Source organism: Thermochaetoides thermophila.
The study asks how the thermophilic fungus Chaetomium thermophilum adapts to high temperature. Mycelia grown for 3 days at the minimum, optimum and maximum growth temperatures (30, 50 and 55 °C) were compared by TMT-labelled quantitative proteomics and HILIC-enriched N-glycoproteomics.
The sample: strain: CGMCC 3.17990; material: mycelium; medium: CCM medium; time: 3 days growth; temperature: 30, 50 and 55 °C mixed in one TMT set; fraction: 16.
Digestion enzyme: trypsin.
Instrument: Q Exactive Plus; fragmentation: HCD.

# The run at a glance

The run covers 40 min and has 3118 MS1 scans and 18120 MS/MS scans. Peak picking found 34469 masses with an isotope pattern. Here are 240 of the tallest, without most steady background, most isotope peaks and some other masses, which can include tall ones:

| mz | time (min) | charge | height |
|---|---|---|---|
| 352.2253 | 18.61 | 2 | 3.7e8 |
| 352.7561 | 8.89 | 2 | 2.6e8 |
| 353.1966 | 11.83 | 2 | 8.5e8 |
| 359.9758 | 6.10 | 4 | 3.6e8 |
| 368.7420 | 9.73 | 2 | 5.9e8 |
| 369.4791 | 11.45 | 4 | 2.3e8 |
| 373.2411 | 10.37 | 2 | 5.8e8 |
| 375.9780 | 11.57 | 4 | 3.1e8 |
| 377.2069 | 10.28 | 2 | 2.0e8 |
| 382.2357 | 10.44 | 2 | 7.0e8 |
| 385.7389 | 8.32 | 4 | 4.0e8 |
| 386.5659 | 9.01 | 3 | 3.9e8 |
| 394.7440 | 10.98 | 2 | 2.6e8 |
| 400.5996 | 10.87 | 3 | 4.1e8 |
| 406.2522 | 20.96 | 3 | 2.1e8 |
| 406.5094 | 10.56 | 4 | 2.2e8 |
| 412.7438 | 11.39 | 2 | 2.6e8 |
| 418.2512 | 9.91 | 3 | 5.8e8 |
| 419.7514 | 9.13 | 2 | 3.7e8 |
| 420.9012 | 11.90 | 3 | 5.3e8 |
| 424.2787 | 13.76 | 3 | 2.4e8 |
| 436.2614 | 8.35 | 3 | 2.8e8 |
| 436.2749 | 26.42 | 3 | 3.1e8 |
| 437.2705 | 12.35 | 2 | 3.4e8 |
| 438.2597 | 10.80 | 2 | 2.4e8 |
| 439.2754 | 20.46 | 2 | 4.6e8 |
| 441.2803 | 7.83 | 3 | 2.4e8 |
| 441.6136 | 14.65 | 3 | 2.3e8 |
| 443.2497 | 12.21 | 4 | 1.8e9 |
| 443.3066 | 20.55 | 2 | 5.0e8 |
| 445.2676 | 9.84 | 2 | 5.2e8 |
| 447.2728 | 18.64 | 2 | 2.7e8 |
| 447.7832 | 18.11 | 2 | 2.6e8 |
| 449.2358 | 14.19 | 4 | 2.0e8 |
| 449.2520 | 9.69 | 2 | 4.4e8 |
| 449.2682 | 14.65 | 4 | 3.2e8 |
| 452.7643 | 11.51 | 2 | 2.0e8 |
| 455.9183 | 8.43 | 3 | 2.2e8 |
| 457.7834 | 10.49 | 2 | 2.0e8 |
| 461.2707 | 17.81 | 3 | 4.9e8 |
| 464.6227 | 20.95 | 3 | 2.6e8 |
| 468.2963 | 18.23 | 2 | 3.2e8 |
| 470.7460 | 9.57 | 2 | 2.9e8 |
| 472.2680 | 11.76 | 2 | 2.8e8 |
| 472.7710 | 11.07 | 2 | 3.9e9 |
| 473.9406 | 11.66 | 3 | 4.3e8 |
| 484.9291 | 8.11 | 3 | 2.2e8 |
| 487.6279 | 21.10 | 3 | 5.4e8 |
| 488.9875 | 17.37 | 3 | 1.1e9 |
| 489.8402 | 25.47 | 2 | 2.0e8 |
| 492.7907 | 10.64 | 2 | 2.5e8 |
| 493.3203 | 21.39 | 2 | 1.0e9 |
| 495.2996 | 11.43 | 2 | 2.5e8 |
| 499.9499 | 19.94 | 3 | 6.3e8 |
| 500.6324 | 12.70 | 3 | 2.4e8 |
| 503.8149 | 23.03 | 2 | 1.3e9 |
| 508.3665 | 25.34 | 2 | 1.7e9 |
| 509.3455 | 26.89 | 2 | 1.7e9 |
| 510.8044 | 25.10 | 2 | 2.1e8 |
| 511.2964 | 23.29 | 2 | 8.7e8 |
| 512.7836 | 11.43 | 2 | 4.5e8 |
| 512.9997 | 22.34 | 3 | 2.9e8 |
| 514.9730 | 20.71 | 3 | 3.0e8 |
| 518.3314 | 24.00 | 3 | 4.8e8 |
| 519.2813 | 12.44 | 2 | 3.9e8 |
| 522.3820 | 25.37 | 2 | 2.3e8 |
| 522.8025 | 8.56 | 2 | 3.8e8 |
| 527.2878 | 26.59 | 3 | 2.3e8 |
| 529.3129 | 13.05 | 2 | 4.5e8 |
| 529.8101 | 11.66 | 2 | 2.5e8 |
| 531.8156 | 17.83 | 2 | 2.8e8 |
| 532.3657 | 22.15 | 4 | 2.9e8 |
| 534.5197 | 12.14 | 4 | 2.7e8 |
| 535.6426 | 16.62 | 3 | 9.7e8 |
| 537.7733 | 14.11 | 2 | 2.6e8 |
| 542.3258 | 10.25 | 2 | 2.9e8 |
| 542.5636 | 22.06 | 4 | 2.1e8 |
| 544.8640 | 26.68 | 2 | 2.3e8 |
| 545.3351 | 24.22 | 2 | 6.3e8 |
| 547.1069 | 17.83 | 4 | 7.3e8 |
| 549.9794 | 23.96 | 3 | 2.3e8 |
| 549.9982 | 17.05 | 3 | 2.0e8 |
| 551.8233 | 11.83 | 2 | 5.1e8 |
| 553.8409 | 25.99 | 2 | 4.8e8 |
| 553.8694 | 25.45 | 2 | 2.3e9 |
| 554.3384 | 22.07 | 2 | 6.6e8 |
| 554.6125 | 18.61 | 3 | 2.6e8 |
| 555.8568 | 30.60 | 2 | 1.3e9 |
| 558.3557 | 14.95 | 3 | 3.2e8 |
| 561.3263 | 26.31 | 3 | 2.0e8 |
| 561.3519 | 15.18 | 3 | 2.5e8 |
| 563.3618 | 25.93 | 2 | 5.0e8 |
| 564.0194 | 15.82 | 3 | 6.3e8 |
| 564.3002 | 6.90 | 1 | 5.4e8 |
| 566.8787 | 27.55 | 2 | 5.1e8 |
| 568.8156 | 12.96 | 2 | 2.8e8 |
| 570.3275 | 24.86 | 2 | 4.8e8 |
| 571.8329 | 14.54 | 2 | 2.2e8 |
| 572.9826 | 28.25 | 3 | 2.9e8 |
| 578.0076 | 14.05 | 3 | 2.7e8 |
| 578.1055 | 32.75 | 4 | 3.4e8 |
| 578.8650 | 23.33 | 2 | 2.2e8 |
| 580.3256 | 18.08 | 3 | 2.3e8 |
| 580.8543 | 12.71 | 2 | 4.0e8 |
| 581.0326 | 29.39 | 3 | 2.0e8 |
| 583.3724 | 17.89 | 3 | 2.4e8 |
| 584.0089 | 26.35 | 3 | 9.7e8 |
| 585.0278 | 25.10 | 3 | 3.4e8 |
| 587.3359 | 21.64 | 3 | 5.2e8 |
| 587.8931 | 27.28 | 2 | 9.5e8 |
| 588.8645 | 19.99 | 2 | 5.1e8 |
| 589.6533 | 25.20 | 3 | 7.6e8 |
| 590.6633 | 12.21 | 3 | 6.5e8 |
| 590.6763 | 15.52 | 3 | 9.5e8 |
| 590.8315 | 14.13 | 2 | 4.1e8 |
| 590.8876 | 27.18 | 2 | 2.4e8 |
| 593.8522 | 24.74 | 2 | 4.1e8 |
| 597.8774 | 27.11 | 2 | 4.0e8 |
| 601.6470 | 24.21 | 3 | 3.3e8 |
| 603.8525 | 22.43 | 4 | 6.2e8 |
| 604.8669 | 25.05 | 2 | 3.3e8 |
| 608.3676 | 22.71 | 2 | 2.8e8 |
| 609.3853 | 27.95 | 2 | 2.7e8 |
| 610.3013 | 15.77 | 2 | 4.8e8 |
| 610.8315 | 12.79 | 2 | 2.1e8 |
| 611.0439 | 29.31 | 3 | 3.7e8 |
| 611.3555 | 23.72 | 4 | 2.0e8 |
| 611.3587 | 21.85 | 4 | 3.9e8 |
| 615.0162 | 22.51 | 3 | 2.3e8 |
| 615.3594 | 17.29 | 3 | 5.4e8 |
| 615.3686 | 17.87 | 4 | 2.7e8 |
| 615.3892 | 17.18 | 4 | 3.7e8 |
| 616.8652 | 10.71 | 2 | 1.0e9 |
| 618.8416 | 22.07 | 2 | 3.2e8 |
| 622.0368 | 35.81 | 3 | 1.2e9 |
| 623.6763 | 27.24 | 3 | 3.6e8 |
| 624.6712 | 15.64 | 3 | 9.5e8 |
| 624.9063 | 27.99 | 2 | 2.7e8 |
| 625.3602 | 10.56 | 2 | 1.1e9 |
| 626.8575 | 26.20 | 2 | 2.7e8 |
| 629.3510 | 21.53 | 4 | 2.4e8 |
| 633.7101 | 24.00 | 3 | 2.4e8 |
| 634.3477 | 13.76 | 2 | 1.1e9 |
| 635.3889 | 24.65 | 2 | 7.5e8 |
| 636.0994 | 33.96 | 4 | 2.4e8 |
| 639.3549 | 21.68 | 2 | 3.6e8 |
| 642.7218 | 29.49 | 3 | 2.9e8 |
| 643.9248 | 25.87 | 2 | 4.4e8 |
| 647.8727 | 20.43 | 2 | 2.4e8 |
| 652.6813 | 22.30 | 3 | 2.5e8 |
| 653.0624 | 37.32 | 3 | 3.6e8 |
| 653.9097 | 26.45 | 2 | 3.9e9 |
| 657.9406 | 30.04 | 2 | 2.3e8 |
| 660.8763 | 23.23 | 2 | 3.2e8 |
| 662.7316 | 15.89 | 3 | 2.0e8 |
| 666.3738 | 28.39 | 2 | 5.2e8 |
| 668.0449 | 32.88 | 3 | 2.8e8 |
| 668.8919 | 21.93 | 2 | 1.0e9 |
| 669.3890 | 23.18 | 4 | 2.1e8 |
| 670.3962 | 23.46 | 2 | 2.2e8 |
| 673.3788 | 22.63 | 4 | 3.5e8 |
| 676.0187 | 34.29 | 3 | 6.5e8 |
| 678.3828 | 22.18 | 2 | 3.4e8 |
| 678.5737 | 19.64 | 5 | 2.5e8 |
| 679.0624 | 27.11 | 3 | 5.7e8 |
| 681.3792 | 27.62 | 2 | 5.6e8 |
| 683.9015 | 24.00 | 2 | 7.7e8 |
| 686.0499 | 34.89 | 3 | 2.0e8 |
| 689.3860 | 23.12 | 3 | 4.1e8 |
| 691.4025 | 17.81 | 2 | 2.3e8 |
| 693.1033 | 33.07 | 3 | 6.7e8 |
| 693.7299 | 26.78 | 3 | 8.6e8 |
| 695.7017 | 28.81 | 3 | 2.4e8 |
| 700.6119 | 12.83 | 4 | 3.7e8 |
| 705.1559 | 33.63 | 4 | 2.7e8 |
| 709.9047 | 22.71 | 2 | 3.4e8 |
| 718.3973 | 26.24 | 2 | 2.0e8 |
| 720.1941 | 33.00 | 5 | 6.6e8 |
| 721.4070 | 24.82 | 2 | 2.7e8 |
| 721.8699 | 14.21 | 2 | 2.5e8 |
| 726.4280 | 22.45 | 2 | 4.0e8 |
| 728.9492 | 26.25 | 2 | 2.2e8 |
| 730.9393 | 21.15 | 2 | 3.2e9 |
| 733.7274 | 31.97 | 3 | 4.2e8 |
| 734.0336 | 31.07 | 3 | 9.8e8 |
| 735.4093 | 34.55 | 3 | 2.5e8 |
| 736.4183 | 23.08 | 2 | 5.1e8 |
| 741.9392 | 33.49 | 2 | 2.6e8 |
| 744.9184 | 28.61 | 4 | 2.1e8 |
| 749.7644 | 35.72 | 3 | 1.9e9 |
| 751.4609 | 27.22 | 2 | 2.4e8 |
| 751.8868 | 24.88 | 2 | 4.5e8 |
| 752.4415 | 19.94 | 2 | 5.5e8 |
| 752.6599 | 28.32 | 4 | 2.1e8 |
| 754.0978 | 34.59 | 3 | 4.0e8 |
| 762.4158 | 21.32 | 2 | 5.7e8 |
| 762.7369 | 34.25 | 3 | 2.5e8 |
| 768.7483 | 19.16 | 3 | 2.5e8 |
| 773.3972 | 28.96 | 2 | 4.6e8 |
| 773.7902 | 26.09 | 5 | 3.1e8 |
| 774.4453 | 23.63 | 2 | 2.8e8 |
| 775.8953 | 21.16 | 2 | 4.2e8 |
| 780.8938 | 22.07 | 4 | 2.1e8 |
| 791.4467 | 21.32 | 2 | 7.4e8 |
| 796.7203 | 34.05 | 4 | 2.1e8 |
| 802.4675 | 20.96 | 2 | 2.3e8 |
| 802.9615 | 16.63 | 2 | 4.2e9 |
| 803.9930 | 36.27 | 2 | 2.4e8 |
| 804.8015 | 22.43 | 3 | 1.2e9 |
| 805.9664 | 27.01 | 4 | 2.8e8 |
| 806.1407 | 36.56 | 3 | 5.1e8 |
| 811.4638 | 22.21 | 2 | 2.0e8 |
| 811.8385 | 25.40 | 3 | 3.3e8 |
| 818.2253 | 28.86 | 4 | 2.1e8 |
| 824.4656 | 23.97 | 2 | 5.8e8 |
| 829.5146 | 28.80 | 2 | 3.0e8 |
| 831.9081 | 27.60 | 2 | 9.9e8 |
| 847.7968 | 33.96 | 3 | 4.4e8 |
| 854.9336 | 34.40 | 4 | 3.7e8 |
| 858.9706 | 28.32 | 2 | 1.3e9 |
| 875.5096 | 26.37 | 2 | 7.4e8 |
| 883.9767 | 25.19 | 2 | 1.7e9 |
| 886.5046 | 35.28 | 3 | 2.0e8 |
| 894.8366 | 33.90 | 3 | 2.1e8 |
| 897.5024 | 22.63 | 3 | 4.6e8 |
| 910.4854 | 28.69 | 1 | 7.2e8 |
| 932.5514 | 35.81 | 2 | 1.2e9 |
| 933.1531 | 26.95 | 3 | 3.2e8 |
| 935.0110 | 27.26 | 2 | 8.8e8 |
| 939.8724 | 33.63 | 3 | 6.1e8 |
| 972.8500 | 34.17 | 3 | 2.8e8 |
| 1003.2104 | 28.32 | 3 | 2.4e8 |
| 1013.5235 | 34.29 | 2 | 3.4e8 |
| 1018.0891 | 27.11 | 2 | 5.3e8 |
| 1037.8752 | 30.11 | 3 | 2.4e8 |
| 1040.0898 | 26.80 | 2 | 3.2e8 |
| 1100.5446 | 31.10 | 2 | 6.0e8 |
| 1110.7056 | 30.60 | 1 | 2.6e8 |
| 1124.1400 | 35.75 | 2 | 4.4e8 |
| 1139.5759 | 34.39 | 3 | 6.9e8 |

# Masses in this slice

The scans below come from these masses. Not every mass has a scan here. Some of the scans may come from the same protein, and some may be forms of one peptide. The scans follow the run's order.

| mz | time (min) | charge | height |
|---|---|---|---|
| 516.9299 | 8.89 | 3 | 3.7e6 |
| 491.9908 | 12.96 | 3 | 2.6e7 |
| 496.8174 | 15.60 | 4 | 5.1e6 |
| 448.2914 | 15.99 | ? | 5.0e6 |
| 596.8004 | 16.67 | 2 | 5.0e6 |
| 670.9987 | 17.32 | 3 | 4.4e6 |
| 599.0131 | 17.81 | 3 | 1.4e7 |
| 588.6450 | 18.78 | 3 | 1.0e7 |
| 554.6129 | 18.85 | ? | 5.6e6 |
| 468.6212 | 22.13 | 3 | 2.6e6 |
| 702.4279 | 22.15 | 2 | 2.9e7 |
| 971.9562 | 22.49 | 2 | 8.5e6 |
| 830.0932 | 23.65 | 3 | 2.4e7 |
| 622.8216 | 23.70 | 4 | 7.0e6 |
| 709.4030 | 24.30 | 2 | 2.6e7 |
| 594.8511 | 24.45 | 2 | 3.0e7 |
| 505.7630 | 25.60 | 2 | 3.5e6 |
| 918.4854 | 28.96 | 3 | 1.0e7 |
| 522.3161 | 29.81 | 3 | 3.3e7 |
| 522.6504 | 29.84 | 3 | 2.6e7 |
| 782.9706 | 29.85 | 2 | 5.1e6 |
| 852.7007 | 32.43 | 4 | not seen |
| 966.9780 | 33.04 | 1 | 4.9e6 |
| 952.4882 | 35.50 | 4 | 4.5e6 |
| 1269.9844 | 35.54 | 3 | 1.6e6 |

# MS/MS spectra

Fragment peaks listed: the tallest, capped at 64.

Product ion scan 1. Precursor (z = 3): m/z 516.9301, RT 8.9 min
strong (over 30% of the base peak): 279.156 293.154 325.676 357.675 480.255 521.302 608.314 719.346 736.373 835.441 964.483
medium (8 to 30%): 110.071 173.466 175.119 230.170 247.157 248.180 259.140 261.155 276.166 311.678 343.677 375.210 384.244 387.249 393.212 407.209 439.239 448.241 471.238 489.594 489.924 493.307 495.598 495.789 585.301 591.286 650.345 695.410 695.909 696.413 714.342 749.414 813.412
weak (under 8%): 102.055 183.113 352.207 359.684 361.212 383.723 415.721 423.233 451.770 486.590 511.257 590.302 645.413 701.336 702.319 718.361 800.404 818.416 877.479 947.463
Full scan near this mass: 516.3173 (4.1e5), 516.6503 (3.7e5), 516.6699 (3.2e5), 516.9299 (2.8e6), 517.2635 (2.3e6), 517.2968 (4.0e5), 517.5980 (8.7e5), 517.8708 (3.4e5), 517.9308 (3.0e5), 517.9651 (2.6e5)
Call: (+229.16)-M(+15.99)AHEVQQGFTR
How sure: secure
Runners-up: -
Protein: FAR1 domain-containing protein (CTHT_0071410, G0SFM8, Chaetomium thermophilum)
Peak identities: 102.055: imm E, 110.071: imm H, 175.119: y1, 230.170: cleaved tag, 259.140: y2-NH3, 276.166: y2, 293.154: b3++, 357.675: b4++, 359.684: y6-H2O++, 384.244: b2-CH4SO, 407.209: b5++, 423.233: y3, 448.241: b2, 471.238: b6++, 480.255: y4, 495.598: precursor-CH4SO+++, 511.257: precursor-NH3+++, 521.302: b3-CH4SO, 585.301: b3, 590.302: y5-H2O, 591.286: y5-NH3, 608.314: y5, 650.345: b4-CH4SO, 714.342: b4, 718.361: y6-H2O, 719.346: y6-NH3, 736.373: y6, 749.414: b5-CH4SO, 813.412: b5, 818.416: y7-NH3, 835.441: y7, 947.463: y8-NH3, 964.483: y8

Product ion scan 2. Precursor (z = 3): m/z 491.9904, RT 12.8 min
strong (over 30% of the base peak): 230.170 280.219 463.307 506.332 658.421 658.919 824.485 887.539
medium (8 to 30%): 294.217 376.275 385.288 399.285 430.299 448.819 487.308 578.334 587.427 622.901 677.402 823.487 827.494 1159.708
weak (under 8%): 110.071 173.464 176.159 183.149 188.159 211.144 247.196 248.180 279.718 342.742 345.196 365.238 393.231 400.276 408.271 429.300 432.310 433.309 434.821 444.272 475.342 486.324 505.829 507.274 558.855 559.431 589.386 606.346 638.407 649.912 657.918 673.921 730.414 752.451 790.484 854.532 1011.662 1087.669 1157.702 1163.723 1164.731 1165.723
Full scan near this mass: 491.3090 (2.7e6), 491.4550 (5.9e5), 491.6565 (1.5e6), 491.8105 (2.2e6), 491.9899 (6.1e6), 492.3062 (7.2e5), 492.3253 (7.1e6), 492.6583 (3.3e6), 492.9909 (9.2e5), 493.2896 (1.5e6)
Call: (+229.16)-K(+229.16)PIVDSK(+229.16)
How sure: secure
Runners-up: -
Protein: Ubiquitin-like domain-containing protein (CTHT_0006060, G0RYB1, Chaetomium thermophilum)
Peak identities: 230.170: cleaved tag, 294.217: b1++, 342.742: b2++, 376.275: y1, 399.285: b3++, 444.272: y6++, 448.819: b4++, 463.307: y2, 506.332: b5++, 559.431: a1, 578.334: y3, 587.427: b1, 677.402: y4, 790.484: y5, 887.539: y6, 1011.662: b5

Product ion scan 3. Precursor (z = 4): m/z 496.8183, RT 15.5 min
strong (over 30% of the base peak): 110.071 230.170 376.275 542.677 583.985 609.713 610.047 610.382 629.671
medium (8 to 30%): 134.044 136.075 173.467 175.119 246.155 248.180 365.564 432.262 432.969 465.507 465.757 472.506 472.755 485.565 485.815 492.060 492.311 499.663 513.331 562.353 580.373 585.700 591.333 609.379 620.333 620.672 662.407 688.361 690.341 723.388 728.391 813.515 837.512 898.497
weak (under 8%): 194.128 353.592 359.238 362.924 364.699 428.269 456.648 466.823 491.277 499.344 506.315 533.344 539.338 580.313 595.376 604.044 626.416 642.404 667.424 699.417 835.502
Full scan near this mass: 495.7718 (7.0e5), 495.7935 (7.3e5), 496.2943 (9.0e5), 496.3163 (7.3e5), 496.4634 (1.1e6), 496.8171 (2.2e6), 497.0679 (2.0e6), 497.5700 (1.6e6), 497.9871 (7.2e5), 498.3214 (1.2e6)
Call: (+229.16)-K(+229.16)AAK(+229.16)PLAEELAR
How sure: secure
Runners-up: -
Protein: PUM-HD domain-containing protein (CTHT_0010150, G0S0I6, Chaetomium thermophilum)
Peak identities: 175.119: y1, 230.170: cleaved tag, 246.155: y2, 359.238: y3, 362.924: b4+++, 432.969: b6+++, 456.648: b7+++, 492.311: precursor-H2O++++, 499.663: b8+++, 542.677: b9+++, 580.373: b10+++, 604.044: b11+++, 688.361: y6, 699.417: y11++, 813.515: b9++, 898.497: y8

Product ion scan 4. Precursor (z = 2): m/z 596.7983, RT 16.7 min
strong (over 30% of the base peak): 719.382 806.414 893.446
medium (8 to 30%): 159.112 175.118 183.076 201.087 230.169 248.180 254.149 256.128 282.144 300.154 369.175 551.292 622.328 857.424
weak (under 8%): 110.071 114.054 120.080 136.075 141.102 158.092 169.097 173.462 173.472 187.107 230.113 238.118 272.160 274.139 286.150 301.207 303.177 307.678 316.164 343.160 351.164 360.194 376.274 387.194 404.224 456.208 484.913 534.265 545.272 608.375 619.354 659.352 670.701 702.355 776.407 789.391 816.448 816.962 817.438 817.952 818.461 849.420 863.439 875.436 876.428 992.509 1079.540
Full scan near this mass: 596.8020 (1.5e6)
Call: (+42.01)-ASVSSPAFTQR
How sure: secure
Runners-up: -
Protein: Putative NGG1 interacting factor (CTHT_0016940, G0S2E4, Chaetomium thermophilum)
Peak identities: 114.054: b1, 120.080: imm F, 141.102: internal-PA-CO, 158.092: y1-NH3, 159.112: internal-SV-CO, 169.097: internal-PA, 175.118: y1, 183.076: b2-H2O, 187.107: internal-SV, 201.087: b2, 230.113: internal-TQ, 238.118: internal-SPA-H2O, 256.128: internal-SPA, 272.160: a3, 274.139: internal-SVS, 282.144: b3-H2O, 286.150: y2-NH3, 300.154: b3, 303.177: y2, 316.164: internal-PAF, 343.160: internal-SSPA, 360.194: y6++, 369.175: b4-H2O, 404.224: y3, 456.208: b5-H2O, 534.265: y4-NH3, 545.272: internal-PAFTQ, 551.292: y4, 622.328: y5, 702.355: y6-NH3, 719.382: y6, 806.414: y7, 875.436: y8-H2O, 893.446: y8, 992.509: y9, 1079.540: y10

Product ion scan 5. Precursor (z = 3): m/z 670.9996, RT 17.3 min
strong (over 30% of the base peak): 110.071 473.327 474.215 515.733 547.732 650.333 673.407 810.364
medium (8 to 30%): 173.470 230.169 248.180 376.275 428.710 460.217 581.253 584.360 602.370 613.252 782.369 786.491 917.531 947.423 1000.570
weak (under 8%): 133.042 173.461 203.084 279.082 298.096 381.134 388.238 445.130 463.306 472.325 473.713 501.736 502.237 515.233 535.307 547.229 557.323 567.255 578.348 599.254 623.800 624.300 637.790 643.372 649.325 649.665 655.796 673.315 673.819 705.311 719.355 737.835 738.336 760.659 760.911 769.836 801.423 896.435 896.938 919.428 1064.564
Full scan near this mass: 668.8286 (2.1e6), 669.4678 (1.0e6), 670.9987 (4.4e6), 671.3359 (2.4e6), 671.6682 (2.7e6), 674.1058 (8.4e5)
Call: (+229.16)-GTFDC(+57.02)HM(+15.99)MIAEPK(+229.16)
How sure: secure
Runners-up: -
Protein: Ribulose-phosphate 3-epimerase (CTHT_0003090, G0RZI6, Chaetomium thermophilum)
Peak identities: 110.071: imm H, 133.042: imm C(cam), 230.169: cleaved tag, 279.082: internal-M(+15.99)M, 298.096: internal-C(+57.02)H, 376.275: y1, 388.238: b2, 445.130: internal-C(+57.02)HM(+15.99), 473.327: y2, 474.215: b6++, 535.307: b3, 547.732: b7++, 584.360: y3-H2O, 602.370: y3, 613.252: b8++, 649.665: precursor-CH4SO+++, 650.333: b4, 673.407: y4, 705.311: b10++, 769.836: b11++, 782.369: a5, 786.491: y5, 810.364: b5, 917.531: y6, 919.428: a6, 947.423: b6, 1000.570: y7-CH4SO, 1064.564: y7

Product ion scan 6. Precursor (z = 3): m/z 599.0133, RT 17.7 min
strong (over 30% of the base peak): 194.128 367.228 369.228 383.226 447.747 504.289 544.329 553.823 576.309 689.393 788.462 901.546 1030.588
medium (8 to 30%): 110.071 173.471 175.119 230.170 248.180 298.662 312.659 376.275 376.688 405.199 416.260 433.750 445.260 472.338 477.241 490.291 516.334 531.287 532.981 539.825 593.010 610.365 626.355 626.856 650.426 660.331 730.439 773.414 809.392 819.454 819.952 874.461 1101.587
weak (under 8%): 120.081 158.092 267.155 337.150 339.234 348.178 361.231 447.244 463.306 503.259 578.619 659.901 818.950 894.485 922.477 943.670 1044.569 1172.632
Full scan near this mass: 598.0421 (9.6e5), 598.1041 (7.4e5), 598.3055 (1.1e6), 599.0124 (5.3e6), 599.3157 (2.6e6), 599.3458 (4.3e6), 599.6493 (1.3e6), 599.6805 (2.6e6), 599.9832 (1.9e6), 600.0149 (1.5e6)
Call: no peptide assigned

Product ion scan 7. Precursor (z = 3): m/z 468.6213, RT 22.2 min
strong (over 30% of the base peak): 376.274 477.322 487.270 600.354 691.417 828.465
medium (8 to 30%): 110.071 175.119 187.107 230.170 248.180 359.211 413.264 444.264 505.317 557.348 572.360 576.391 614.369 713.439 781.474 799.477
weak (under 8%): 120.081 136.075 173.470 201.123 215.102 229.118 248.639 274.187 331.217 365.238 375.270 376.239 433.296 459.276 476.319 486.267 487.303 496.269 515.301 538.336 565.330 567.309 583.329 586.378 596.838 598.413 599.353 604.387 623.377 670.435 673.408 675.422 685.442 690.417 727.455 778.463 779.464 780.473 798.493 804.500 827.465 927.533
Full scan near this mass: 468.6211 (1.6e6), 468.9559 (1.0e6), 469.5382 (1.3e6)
Call: (+229.16)-EQLLDVTK(+229.16)
How sure: secure
Runners-up: -
Protein: Presequence protease, mitochondrial (CTHT_0066280, G0SGG8, Chaetomium thermophilum)
Peak identities: 187.107: internal-DV-CO, 201.123: internal-VT, 215.102: internal-DV, 229.118: internal-LD, 230.170: cleaved tag, 331.217: a1, 359.211: b1, 376.274: y1, 459.276: a2, 477.322: y2, 487.270: b2, 572.360: a3, 576.391: y3, 583.329: b3-NH3, 600.354: b3, 673.408: y4-H2O, 685.442: a4, 691.417: y4, 713.439: b4, 804.500: y5, 828.465: b5, 927.533: b6
Another precursor seems to contribute: (+229.16)-EGVVLAVEK(+229.16) [z=3] - 505.317: y2, 515.301: b3, 604.387: y3, 614.369: b4, 675.422: y4, 727.455: b5, 798.493: b6

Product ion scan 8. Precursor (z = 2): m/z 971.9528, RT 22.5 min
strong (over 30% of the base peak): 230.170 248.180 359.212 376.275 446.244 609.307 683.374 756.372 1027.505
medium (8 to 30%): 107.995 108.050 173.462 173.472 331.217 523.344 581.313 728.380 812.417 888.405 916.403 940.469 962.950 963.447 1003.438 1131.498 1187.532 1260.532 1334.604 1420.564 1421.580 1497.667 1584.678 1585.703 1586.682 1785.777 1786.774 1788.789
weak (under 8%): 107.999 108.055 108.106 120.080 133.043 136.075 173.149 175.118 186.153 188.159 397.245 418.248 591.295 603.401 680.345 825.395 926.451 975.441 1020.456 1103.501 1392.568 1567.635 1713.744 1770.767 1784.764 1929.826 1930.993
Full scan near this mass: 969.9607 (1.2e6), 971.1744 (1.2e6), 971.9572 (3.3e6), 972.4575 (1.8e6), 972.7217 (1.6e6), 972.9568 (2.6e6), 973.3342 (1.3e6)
Call: none found

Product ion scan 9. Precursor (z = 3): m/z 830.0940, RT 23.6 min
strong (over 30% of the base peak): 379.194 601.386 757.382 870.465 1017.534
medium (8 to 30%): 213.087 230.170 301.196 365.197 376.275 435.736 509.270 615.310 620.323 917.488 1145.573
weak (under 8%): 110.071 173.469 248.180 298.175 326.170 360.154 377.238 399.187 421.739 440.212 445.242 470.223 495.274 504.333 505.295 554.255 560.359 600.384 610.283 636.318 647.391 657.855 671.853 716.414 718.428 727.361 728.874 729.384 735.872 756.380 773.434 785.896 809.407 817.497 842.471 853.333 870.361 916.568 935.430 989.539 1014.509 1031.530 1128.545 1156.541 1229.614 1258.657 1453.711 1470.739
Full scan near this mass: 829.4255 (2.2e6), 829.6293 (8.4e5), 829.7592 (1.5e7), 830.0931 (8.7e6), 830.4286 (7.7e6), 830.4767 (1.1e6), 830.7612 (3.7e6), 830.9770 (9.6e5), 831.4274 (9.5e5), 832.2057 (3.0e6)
Call: (+229.16)-FQDHIFPDINNSGGDPQK(+229.16) isolated at M+1
How sure: secure
Runners-up: -
Protein: Presequence protease, mitochondrial (CTHT_0066280, G0SGG8, Chaetomium thermophilum)
Peak identities: 110.071: imm H, 213.087: internal-PD, 230.170: cleaved tag, 301.196: y3++, 326.170: internal-PDI, 360.154: internal-FPD, 376.275: y1, 377.238: b1, 379.194: b4++, 435.736: b5++, 440.212: internal-PDIN, 495.274: internal-HIFP, 504.333: y2, 505.295: b2, 509.270: b6++, 554.255: internal-PDINN, 601.386: y3, 615.310: b8++, 620.323: b3, 671.853: b9++, 716.414: y4, 727.361: y12-NH3++, 728.874: b10++, 729.384: a4, 735.872: y12++, 757.382: b4, 773.434: y5, 785.896: b11++, 809.407: y13++, 842.471: a5, 870.465: b5, 917.488: y7, 935.430: b15-NH3++, 989.539: a6, 1014.509: y8-NH3, 1017.534: b6, 1031.530: y8, 1128.545: y9-NH3, 1145.573: y9, 1229.614: b8, 1258.657: y10, 1453.711: y12-NH3, 1470.739: y12

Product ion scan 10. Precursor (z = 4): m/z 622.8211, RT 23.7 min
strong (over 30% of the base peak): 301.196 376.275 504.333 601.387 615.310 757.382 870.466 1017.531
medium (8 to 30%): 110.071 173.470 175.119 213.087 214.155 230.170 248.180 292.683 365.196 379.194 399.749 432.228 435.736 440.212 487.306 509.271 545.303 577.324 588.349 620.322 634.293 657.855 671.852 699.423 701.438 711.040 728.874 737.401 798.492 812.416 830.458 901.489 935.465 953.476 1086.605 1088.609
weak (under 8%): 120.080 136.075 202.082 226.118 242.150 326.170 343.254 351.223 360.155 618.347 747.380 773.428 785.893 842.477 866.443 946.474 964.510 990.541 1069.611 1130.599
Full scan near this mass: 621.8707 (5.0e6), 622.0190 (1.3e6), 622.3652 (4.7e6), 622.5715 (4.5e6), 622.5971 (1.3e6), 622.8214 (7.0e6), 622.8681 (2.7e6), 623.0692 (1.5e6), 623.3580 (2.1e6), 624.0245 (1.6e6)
Call: (+229.16)-FQDHIFPDINNSGGDPQK(+229.16) isolated at M+1
How sure: secure
Runners-up: -
Protein: Presequence protease, mitochondrial (CTHT_0066280, G0SGG8, Chaetomium thermophilum)
Peak identities: 110.071: imm H, 120.080: imm F, 202.082: internal-NS, 213.087: internal-PD, 226.118: internal-PQ, 230.170: cleaved tag, 292.683: y3-NH3++, 301.196: y3++, 326.170: internal-PDI, 360.155: internal-FPD, 376.275: y1, 379.194: b4++, 435.736: b5++, 440.212: internal-PDIN, 487.306: y2-NH3, 504.333: y2, 509.271: b6++, 601.387: y3, 615.310: b8++, 620.322: b3, 671.852: b9++, 728.874: b10++, 757.382: b4, 773.428: y5, 785.893: b11++, 830.458: y6, 870.466: b5, 1017.531: b6

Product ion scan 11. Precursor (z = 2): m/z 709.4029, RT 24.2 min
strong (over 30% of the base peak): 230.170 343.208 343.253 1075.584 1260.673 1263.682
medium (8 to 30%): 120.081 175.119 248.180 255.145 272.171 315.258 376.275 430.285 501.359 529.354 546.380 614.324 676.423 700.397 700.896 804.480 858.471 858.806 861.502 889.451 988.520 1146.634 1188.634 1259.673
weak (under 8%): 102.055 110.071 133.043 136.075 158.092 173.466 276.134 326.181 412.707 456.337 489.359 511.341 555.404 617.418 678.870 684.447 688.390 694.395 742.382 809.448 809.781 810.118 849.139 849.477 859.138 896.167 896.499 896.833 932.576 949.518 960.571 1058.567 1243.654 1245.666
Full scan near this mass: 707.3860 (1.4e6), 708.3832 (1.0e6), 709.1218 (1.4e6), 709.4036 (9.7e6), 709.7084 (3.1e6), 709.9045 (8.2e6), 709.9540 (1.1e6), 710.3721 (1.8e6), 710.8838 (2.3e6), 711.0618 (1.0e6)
Call: (+229.16)-ISVFQGVDAPR
How sure: secure
Runners-up: -
Protein: Presequence protease, mitochondrial (CTHT_0066280, G0SGG8, Chaetomium thermophilum)
Peak identities: 120.081: imm F, 158.092: y1-NH3, 175.119: y1, 230.170: cleaved tag, 255.145: y2-NH3, 272.171: y2, 276.134: internal-FQ, 315.258: a1, 326.181: y3-NH3, 343.208: y3, 343.253: b1, 430.285: b2, 501.359: a3, 511.341: b3-H2O, 529.354: b3, 614.324: y6, 676.423: b4, 700.397: precursor-H2O++, 700.896: precursor-NH3++, 742.382: y7, 804.480: b5, 861.502: b6, 889.451: y8, 932.576: a7, 960.571: b7, 988.520: y9, 1058.567: b8-NH3, 1146.634: b9

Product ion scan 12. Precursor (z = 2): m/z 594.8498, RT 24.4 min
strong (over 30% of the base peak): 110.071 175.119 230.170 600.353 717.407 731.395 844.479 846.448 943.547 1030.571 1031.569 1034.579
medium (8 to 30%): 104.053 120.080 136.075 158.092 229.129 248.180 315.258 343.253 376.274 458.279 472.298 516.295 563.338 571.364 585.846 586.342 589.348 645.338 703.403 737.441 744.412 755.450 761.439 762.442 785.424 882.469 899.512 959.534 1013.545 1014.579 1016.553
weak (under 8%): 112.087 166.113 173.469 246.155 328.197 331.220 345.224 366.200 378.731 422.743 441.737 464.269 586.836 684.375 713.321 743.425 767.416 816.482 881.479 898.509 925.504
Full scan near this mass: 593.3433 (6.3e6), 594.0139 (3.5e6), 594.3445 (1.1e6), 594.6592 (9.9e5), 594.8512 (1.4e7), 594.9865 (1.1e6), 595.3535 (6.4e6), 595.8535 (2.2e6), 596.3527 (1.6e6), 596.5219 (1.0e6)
Call: (+229.16)-IEQMLVAR
How sure: secure
Runners-up: -
Protein: FAR1 domain-containing protein (CTHT_0071410, G0SFM8, Chaetomium thermophilum)
Peak identities: 104.053: imm M, 112.087: imm R-NH3, 158.092: y1-NH3, 175.119: y1, 229.129: y2-NH3, 230.170: cleaved tag, 246.155: y2, 315.258: a1, 328.197: y3-NH3, 343.253: b1, 345.224: y3, 472.298: b2, 585.846: precursor-H2O++, 586.342: precursor-NH3++, 589.348: y5, 600.353: b3, 703.403: a4, 717.407: y6, 731.395: b4, 816.482: a5, 844.479: b5, 846.448: y7, 943.547: b6, 1014.579: b7

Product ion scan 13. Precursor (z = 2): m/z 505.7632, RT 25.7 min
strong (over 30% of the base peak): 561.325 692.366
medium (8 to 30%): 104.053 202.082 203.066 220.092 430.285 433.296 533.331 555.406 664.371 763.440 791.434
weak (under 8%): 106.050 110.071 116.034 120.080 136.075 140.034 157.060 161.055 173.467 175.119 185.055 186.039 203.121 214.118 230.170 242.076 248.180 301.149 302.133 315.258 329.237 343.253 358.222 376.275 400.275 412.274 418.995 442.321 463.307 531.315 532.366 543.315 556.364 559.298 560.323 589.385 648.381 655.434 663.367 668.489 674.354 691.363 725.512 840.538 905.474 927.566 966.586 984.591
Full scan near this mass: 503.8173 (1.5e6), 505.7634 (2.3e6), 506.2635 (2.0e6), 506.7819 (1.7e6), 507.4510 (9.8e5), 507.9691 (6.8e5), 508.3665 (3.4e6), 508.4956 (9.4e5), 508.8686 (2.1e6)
Call: (+229.16)-LSMMVNS
How sure: secure
Runners-up: -
Protein: FAR1 domain-containing protein (CTHT_0071410, G0SFM8, Chaetomium thermophilum)
Peak identities: 104.053: imm M, 106.050: y1, 202.082: y2-H2O, 203.066: y2-NH3, 214.118: internal-VN, 220.092: y2, 230.170: cleaved tag, 301.149: y3-H2O, 302.133: y3-NH3, 315.258: a1, 343.253: b1, 412.274: b2-H2O, 430.285: b2, 533.331: a3, 543.315: b3-H2O, 561.325: b3, 664.371: a4, 674.354: b4-H2O, 692.366: b4, 763.440: a5, 791.434: b5, 905.474: b6
Another precursor seems to contribute: (+229.16)-VIILGDSGVGK(+229.16) [z=3] - 376.275: y1, 433.296: y2, 442.321: b2, 532.366: y3, 555.406: b3, 589.385: y4, 668.489: b4, 725.512: b5, 840.538: b6, 927.566: b7, 984.591: b8

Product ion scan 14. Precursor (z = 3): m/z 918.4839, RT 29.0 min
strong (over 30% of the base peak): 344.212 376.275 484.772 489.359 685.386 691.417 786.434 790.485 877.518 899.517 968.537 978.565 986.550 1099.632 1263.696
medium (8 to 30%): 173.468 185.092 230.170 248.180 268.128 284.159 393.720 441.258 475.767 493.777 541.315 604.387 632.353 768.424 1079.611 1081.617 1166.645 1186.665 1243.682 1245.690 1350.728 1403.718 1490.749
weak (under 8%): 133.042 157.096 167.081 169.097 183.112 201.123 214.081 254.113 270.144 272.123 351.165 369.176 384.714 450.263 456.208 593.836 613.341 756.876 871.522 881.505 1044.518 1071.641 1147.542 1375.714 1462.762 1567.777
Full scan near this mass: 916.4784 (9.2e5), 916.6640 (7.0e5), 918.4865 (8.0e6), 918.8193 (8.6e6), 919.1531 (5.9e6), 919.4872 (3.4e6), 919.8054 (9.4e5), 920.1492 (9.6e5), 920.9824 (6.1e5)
Call: (+229.16)-NPPFTLSLSGC(+57.02)SPSTTSVSDLK(+229.16)
How sure: secure
Runners-up: -
Protein: Ubiquitin-like domain-containing protein (CTHT_0006060, G0RYB1, Chaetomium thermophilum)
Peak identities: 133.042: imm C(cam), 157.096: internal-SP-CO, 167.081: internal-SP-H2O, 183.112: internal-LS-H2O, 185.092: internal-SP, 201.123: internal-LS, 230.170: cleaved tag, 254.113: internal-SPS-H2O, 272.123: internal-SPS, 344.212: b1, 376.275: y1, 489.359: y2, 604.387: y3, 632.353: y10++, 685.386: b4, 691.417: y4, 768.424: b5-H2O, 786.434: b5, 790.485: y5, 871.522: a6, 877.518: y6, 881.505: b6-H2O, 899.517: b6, 968.537: b7-H2O, 978.565: y7, 986.550: b7, 1071.641: a8, 1079.611: y8, 1081.617: b8-H2O, 1099.632: b8, 1166.645: y9, 1186.665: b9, 1243.682: b10, 1245.690: y10-H2O, 1263.696: y10, 1350.728: y11, 1375.714: a11, 1403.718: b11, 1462.762: a12, 1490.749: b12, 1567.777: y13

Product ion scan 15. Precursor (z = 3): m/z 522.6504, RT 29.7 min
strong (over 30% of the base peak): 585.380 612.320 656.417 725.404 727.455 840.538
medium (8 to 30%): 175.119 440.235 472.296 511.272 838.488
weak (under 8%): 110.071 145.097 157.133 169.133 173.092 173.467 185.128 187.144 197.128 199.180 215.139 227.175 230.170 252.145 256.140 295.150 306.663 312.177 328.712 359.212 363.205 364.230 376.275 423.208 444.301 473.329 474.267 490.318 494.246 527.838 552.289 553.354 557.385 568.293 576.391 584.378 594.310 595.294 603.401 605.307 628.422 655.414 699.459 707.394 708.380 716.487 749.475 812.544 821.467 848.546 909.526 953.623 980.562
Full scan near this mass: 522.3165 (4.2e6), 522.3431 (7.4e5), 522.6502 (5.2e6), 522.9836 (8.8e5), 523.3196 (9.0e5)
Call: (+229.16)-ELLAALITAQHR isolated at M+1
How sure: secure
Runners-up: -
Protein: Uncharacterized protein (CTHT_0048650, G0SB26, Chaetomium thermophilum)
Peak identities: 110.071: imm H, 145.097: internal-TA-CO, 157.133: internal-LA-CO, 173.092: internal-TA, 175.119: y1, 185.128: internal-LA, 187.144: internal-IT-CO, 197.128: internal-IT-H2O, 199.180: internal-LL-CO, 215.139: internal-IT, 227.175: internal-LL, 230.170: cleaved tag, 256.140: y4++, 295.150: y2-NH3, 306.663: y5++, 312.177: y2, 359.212: b1, 363.205: y6++, 423.208: y3-NH3, 440.235: y3, 444.301: a2, 472.296: b2, 494.246: y4-NH3, 511.272: y4, 557.385: a3, 585.380: b3, 594.310: y5-H2O, 595.294: y5-NH3, 612.320: y5, 628.422: a4, 656.417: b4, 699.459: a5, 707.394: y6-H2O, 708.380: y6-NH3, 725.404: y6, 727.455: b5, 812.544: a6, 821.467: y7-NH3, 838.488: y7, 840.538: b6, 909.526: y8, 953.623: b7, 980.562: y9

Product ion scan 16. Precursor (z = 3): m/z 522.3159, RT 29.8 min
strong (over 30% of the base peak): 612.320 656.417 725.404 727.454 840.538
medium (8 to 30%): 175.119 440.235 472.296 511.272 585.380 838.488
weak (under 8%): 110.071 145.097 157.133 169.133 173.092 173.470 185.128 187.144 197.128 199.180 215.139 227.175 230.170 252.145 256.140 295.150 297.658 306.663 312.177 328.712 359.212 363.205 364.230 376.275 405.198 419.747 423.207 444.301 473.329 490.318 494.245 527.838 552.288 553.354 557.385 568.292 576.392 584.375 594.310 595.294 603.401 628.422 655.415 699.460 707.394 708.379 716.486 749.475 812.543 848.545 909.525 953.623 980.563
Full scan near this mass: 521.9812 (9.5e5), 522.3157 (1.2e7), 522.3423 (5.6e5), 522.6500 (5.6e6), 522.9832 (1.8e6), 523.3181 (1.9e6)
Call: (+229.16)-ELLAALITAQHR
How sure: secure
Runners-up: -
Protein: Uncharacterized protein (CTHT_0048650, G0SB26, Chaetomium thermophilum)
Peak identities: 110.071: imm H, 145.097: internal-TA-CO, 157.133: internal-LA-CO, 173.092: internal-TA, 175.119: y1, 185.128: internal-LA, 187.144: internal-IT-CO, 197.128: internal-IT-H2O, 199.180: internal-LL-CO, 215.139: internal-IT, 227.175: internal-LL, 230.170: cleaved tag, 256.140: y4++, 295.150: y2-NH3, 297.658: y5-H2O++, 306.663: y5++, 312.177: y2, 359.212: b1, 363.205: y6++, 419.747: y7++, 423.207: y3-NH3, 440.235: y3, 444.301: a2, 472.296: b2, 494.245: y4-NH3, 511.272: y4, 557.385: a3, 585.380: b3, 594.310: y5-H2O, 595.294: y5-NH3, 612.320: y5, 628.422: a4, 656.417: b4, 699.460: a5, 707.394: y6-H2O, 708.379: y6-NH3, 725.404: y6, 727.454: b5, 812.543: a6, 838.488: y7, 840.538: b6, 909.525: y8, 953.623: b7, 980.563: y9

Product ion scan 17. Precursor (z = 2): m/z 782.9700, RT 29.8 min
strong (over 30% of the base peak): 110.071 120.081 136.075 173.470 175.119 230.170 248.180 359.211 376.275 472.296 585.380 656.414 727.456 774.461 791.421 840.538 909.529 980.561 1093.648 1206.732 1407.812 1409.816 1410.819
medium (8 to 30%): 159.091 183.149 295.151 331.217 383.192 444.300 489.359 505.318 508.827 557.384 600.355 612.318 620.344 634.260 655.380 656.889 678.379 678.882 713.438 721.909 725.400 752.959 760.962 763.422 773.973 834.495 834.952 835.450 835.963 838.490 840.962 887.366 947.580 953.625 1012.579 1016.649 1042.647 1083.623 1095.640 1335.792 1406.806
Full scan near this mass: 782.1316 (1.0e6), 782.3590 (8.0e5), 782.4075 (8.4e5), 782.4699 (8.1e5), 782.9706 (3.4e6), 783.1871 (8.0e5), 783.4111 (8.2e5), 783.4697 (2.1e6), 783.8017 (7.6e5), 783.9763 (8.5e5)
The same neutral mass as scan 16, in a different charge state and at about the same time. The peaks in common include scan 16's b6, b7, y1, y5, y6, y7, y8 and y9.
Call: (+229.16)-ELLAALITAQHR
How sure: secure
Runners-up: -
Protein: Uncharacterized protein (CTHT_0048650, G0SB26, Chaetomium thermophilum)
Peak identities: 110.071: imm H, 175.119: y1, 230.170: cleaved tag, 295.151: y2-NH3, 331.217: a1, 359.211: b1, 444.300: a2, 472.296: b2, 557.384: a3, 585.380: b3, 612.318: y5, 656.414: b4, 725.400: y6, 727.456: b5, 773.973: precursor-H2O++, 774.461: precursor-NH3++, 838.490: y7, 840.538: b6, 909.529: y8, 953.625: b7, 980.561: y9, 1093.648: y10, 1206.732: y11

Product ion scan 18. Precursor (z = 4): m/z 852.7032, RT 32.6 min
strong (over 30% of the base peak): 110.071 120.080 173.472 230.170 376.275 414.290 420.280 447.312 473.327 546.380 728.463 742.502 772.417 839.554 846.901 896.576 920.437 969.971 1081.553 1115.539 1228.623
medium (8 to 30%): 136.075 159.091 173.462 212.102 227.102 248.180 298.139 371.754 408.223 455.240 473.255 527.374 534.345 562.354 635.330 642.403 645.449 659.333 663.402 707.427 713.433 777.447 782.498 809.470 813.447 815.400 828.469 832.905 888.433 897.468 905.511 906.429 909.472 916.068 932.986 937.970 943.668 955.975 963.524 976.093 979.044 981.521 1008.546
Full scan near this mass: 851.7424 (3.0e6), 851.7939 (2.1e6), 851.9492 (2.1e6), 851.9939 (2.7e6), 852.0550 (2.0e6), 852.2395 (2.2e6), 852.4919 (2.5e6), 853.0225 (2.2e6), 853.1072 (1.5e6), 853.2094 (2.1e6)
Call: (+229.16)-GADWLHVDIM(+15.99)DGHFVPNLTFGPPVVAK(+229.16) isolated at M+1
How sure: probable
Runners-up: (+229.16)-GADWLHVDIM(+15.99)DGHFVPN(+0.98)LTFGPPVVAK(+229.16), outside chance
A deamidated peptide is hard to tell from a heavier isotope of the unmodified one.
Protein: Ribulose-phosphate 3-epimerase (CTHT_0003090, G0RZI6, Chaetomium thermophilum)
Peak identities (best match): 110.071: imm H, 120.080: imm F, 159.091: imm W, 212.102: internal-PN, 230.170: cleaved tag, 371.754: y5++, 376.275: y1, 420.280: y6++, 447.312: y2, 455.240: b6++, 473.255: b3, 546.380: y3, 645.449: y4, 659.333: b4, 742.502: y5, 772.417: b5, 839.554: y6, 846.901: b13++, 896.576: y7, 909.472: b6, 920.437: b14++, 969.971: b15++, 1008.546: b7

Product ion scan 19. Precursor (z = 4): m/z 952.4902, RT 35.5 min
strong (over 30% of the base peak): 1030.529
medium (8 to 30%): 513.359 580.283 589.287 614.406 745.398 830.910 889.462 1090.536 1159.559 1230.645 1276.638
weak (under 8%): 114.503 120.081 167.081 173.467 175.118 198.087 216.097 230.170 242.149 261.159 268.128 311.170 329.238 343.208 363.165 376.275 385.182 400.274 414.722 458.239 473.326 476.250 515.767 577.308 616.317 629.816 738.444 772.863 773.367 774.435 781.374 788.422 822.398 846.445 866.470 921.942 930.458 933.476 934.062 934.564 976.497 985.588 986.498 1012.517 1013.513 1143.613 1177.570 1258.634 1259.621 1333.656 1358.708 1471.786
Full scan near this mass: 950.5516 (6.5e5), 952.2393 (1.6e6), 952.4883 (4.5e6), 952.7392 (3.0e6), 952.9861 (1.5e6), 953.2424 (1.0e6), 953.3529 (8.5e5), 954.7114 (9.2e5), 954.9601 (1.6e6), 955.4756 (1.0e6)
Call: (+229.16)-VAITC(+57.02)DSNSVGNNVQALSQFLQSLPSTPASFPAR isolated at M+1
How sure: secure
Runners-up: -
Protein: Presequence protease, mitochondrial (CTHT_0066280, G0SGG8, Chaetomium thermophilum)
Peak identities: 120.081: imm F, 175.118: y1, 198.087: internal-SQ-H2O, 216.097: internal-SQ, 230.170: cleaved tag, 242.149: internal-LQ, 261.159: internal-FL, 329.238: b1, 343.208: y3, 363.165: internal-SQF, 385.182: internal-VGNN, 400.274: b2, 414.722: y8-H2O++, 458.239: y9-H2O++, 476.250: internal-LSQF, 513.359: b3, 515.767: y10++, 577.308: y5, 614.406: b4, 745.398: y7, 774.435: b5, 846.445: y8, 889.462: b6, 933.476: y9, 976.497: b7, 1012.517: y10-H2O, 1013.513: y10-H2O isotope, 1030.529: y10, 1090.536: b8, 1143.613: y11, 1159.559: b9-H2O, 1177.570: b9, 1230.645: y12, 1258.634: b10-H2O, 1259.621: b10-NH3, 1276.638: b10, 1333.656: b11, 1358.708: y13, 1471.786: y14

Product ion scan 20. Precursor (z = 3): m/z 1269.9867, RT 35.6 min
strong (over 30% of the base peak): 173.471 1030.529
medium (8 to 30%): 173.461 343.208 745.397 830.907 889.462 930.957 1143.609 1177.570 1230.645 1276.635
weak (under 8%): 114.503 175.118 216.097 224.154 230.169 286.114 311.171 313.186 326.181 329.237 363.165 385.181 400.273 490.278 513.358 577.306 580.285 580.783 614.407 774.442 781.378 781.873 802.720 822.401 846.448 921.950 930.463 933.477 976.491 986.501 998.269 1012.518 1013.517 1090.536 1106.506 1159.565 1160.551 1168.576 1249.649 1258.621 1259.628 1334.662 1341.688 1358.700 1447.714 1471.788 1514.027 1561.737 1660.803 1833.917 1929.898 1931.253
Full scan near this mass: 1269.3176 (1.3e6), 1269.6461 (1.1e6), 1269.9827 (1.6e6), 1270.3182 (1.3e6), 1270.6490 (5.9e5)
Call: (+229.16)-VAITC(+57.02)DSNSVGNNVQALSQFLQSLPSTPASFPAR isolated at M+2
How sure: secure
Runners-up: -
Protein: Presequence protease, mitochondrial (CTHT_0066280, G0SGG8, Chaetomium thermophilum)
Peak identities: 175.118: y1, 216.097: internal-SQ, 230.169: cleaved tag, 286.114: internal-GNN, 313.186: internal-QAL, 326.181: y3-NH3, 329.237: b1, 343.208: y3, 363.165: internal-SQF, 385.181: internal-VGNN, 400.273: b2, 490.278: y4, 513.358: b3, 577.306: y5, 614.407: b4, 745.397: y7, 774.442: b5, 846.448: y8, 889.462: b6, 933.477: y9, 976.491: b7, 1012.518: y10-H2O, 1013.517: y10-NH3, 1030.529: y10, 1090.536: b8, 1143.609: y11, 1159.565: b9-H2O, 1160.551: b9-NH3, 1177.570: b9, 1230.645: y12, 1258.621: b10-H2O, 1259.628: b10-NH3, 1276.635: b10, 1341.688: y13-NH3, 1358.700: y13, 1447.714: b12, 1471.788: y14, 1561.737: b13, 1660.803: b14, 1833.917: y17

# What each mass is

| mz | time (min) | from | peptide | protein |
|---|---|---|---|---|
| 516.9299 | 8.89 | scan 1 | (+229.16)-M(+15.99)AHEVQQGFTR | FAR1 domain-containing protein (G0SFM8) |
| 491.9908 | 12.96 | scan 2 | (+229.16)-K(+229.16)PIVDSK(+229.16) | Ubiquitin-like domain-containing protein (G0RYB1) |
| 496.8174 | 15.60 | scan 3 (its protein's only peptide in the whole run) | (+229.16)-K(+229.16)AAK(+229.16)PLAEELAR | PUM-HD domain-containing protein (G0S0I6) (rests on one peptide) |
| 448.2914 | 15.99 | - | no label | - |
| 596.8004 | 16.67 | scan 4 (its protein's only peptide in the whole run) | (+42.01)-ASVSSPAFTQR | Putative NGG1 interacting factor (G0S2E4) (rests on one peptide) |
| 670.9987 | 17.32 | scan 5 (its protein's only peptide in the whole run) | (+229.16)-GTFDC(+57.02)HM(+15.99)MIAEPK(+229.16) | Ribulose-phosphate 3-epimerase (G0RZI6) (rests on one peptide) |
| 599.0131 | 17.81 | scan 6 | no label | - |
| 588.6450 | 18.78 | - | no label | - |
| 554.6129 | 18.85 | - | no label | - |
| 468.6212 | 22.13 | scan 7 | (+229.16)-EQLLDVTK(+229.16) | Presequence protease, mitochondrial (G0SGG8) |
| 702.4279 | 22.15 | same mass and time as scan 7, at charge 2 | (+229.16)-EQLLDVTK(+229.16) | Presequence protease, mitochondrial (G0SGG8) |
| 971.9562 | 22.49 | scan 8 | no label | - |
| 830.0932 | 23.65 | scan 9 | (+229.16)-FQDHIFPDINNSGGDPQK(+229.16) isolated at M+1 | Presequence protease, mitochondrial (G0SGG8) |
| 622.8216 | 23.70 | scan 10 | (+229.16)-FQDHIFPDINNSGGDPQK(+229.16) isolated at M+1 | Presequence protease, mitochondrial (G0SGG8) |
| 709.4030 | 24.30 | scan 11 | (+229.16)-ISVFQGVDAPR | Presequence protease, mitochondrial (G0SGG8) |
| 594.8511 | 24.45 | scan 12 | (+229.16)-IEQMLVAR | FAR1 domain-containing protein (G0SFM8) |
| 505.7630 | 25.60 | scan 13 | (+229.16)-LSMMVNS | FAR1 domain-containing protein (G0SFM8) |
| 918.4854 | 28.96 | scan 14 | (+229.16)-NPPFTLSLSGC(+57.02)SPSTTSVSDLK(+229.16) | Ubiquitin-like domain-containing protein (G0RYB1) |
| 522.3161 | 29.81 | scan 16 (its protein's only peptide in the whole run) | (+229.16)-ELLAALITAQHR | Uncharacterized protein (G0SB26) (rests on one peptide) |
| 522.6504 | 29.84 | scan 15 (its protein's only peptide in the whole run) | (+229.16)-ELLAALITAQHR isolated at M+1 | Uncharacterized protein (G0SB26) (rests on one peptide) |
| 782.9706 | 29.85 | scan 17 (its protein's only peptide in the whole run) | (+229.16)-ELLAALITAQHR | Uncharacterized protein (G0SB26) (rests on one peptide) |
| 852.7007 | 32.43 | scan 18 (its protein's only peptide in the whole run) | (+229.16)-GADWLHVDIM(+15.99)DGHFVPNLTFGPPVVAK(+229.16) isolated at M+1 | Ribulose-phosphate 3-epimerase (G0RZI6) (rests on one peptide) |
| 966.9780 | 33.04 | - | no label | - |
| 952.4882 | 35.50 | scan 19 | (+229.16)-VAITC(+57.02)DSNSVGNNVQALSQFLQSLPSTPASFPAR isolated at M+1 | Presequence protease, mitochondrial (G0SGG8) |
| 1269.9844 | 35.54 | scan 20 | (+229.16)-VAITC(+57.02)DSNSVGNNVQALSQFLQSLPSTPASFPAR isolated at M+2 | Presequence protease, mitochondrial (G0SGG8) |

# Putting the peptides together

- Scans 1, 12 and 13: 3 peptides of FAR1 domain-containing protein (CTHT_0071410, G0SFM8, Chaetomium thermophilum). These scans cover residues 391-409 and 507-513 of its 513 residues.
- Scans 2 and 14: 2 peptides of Ubiquitin-like domain-containing protein (CTHT_0006060, G0RYB1, Chaetomium thermophilum). These scans cover residues 88-109 and 130-136 of its 273 residues.
- Scans 5 and 18: 2 peptides of Ribulose-phosphate 3-epimerase (CTHT_0003090, G0RZI6, Chaetomium thermophilum). These scans cover residues 30-56 and 71-83 of its 252 residues.
- Scans 7, 9, 10, 11, 19 and 20: 4 peptides of Presequence protease, mitochondrial (CTHT_0066280, G0SGG8, Chaetomium thermophilum). These scans cover residues 210-227, 775-808, 922-932 and 956-963 of its 1011 residues.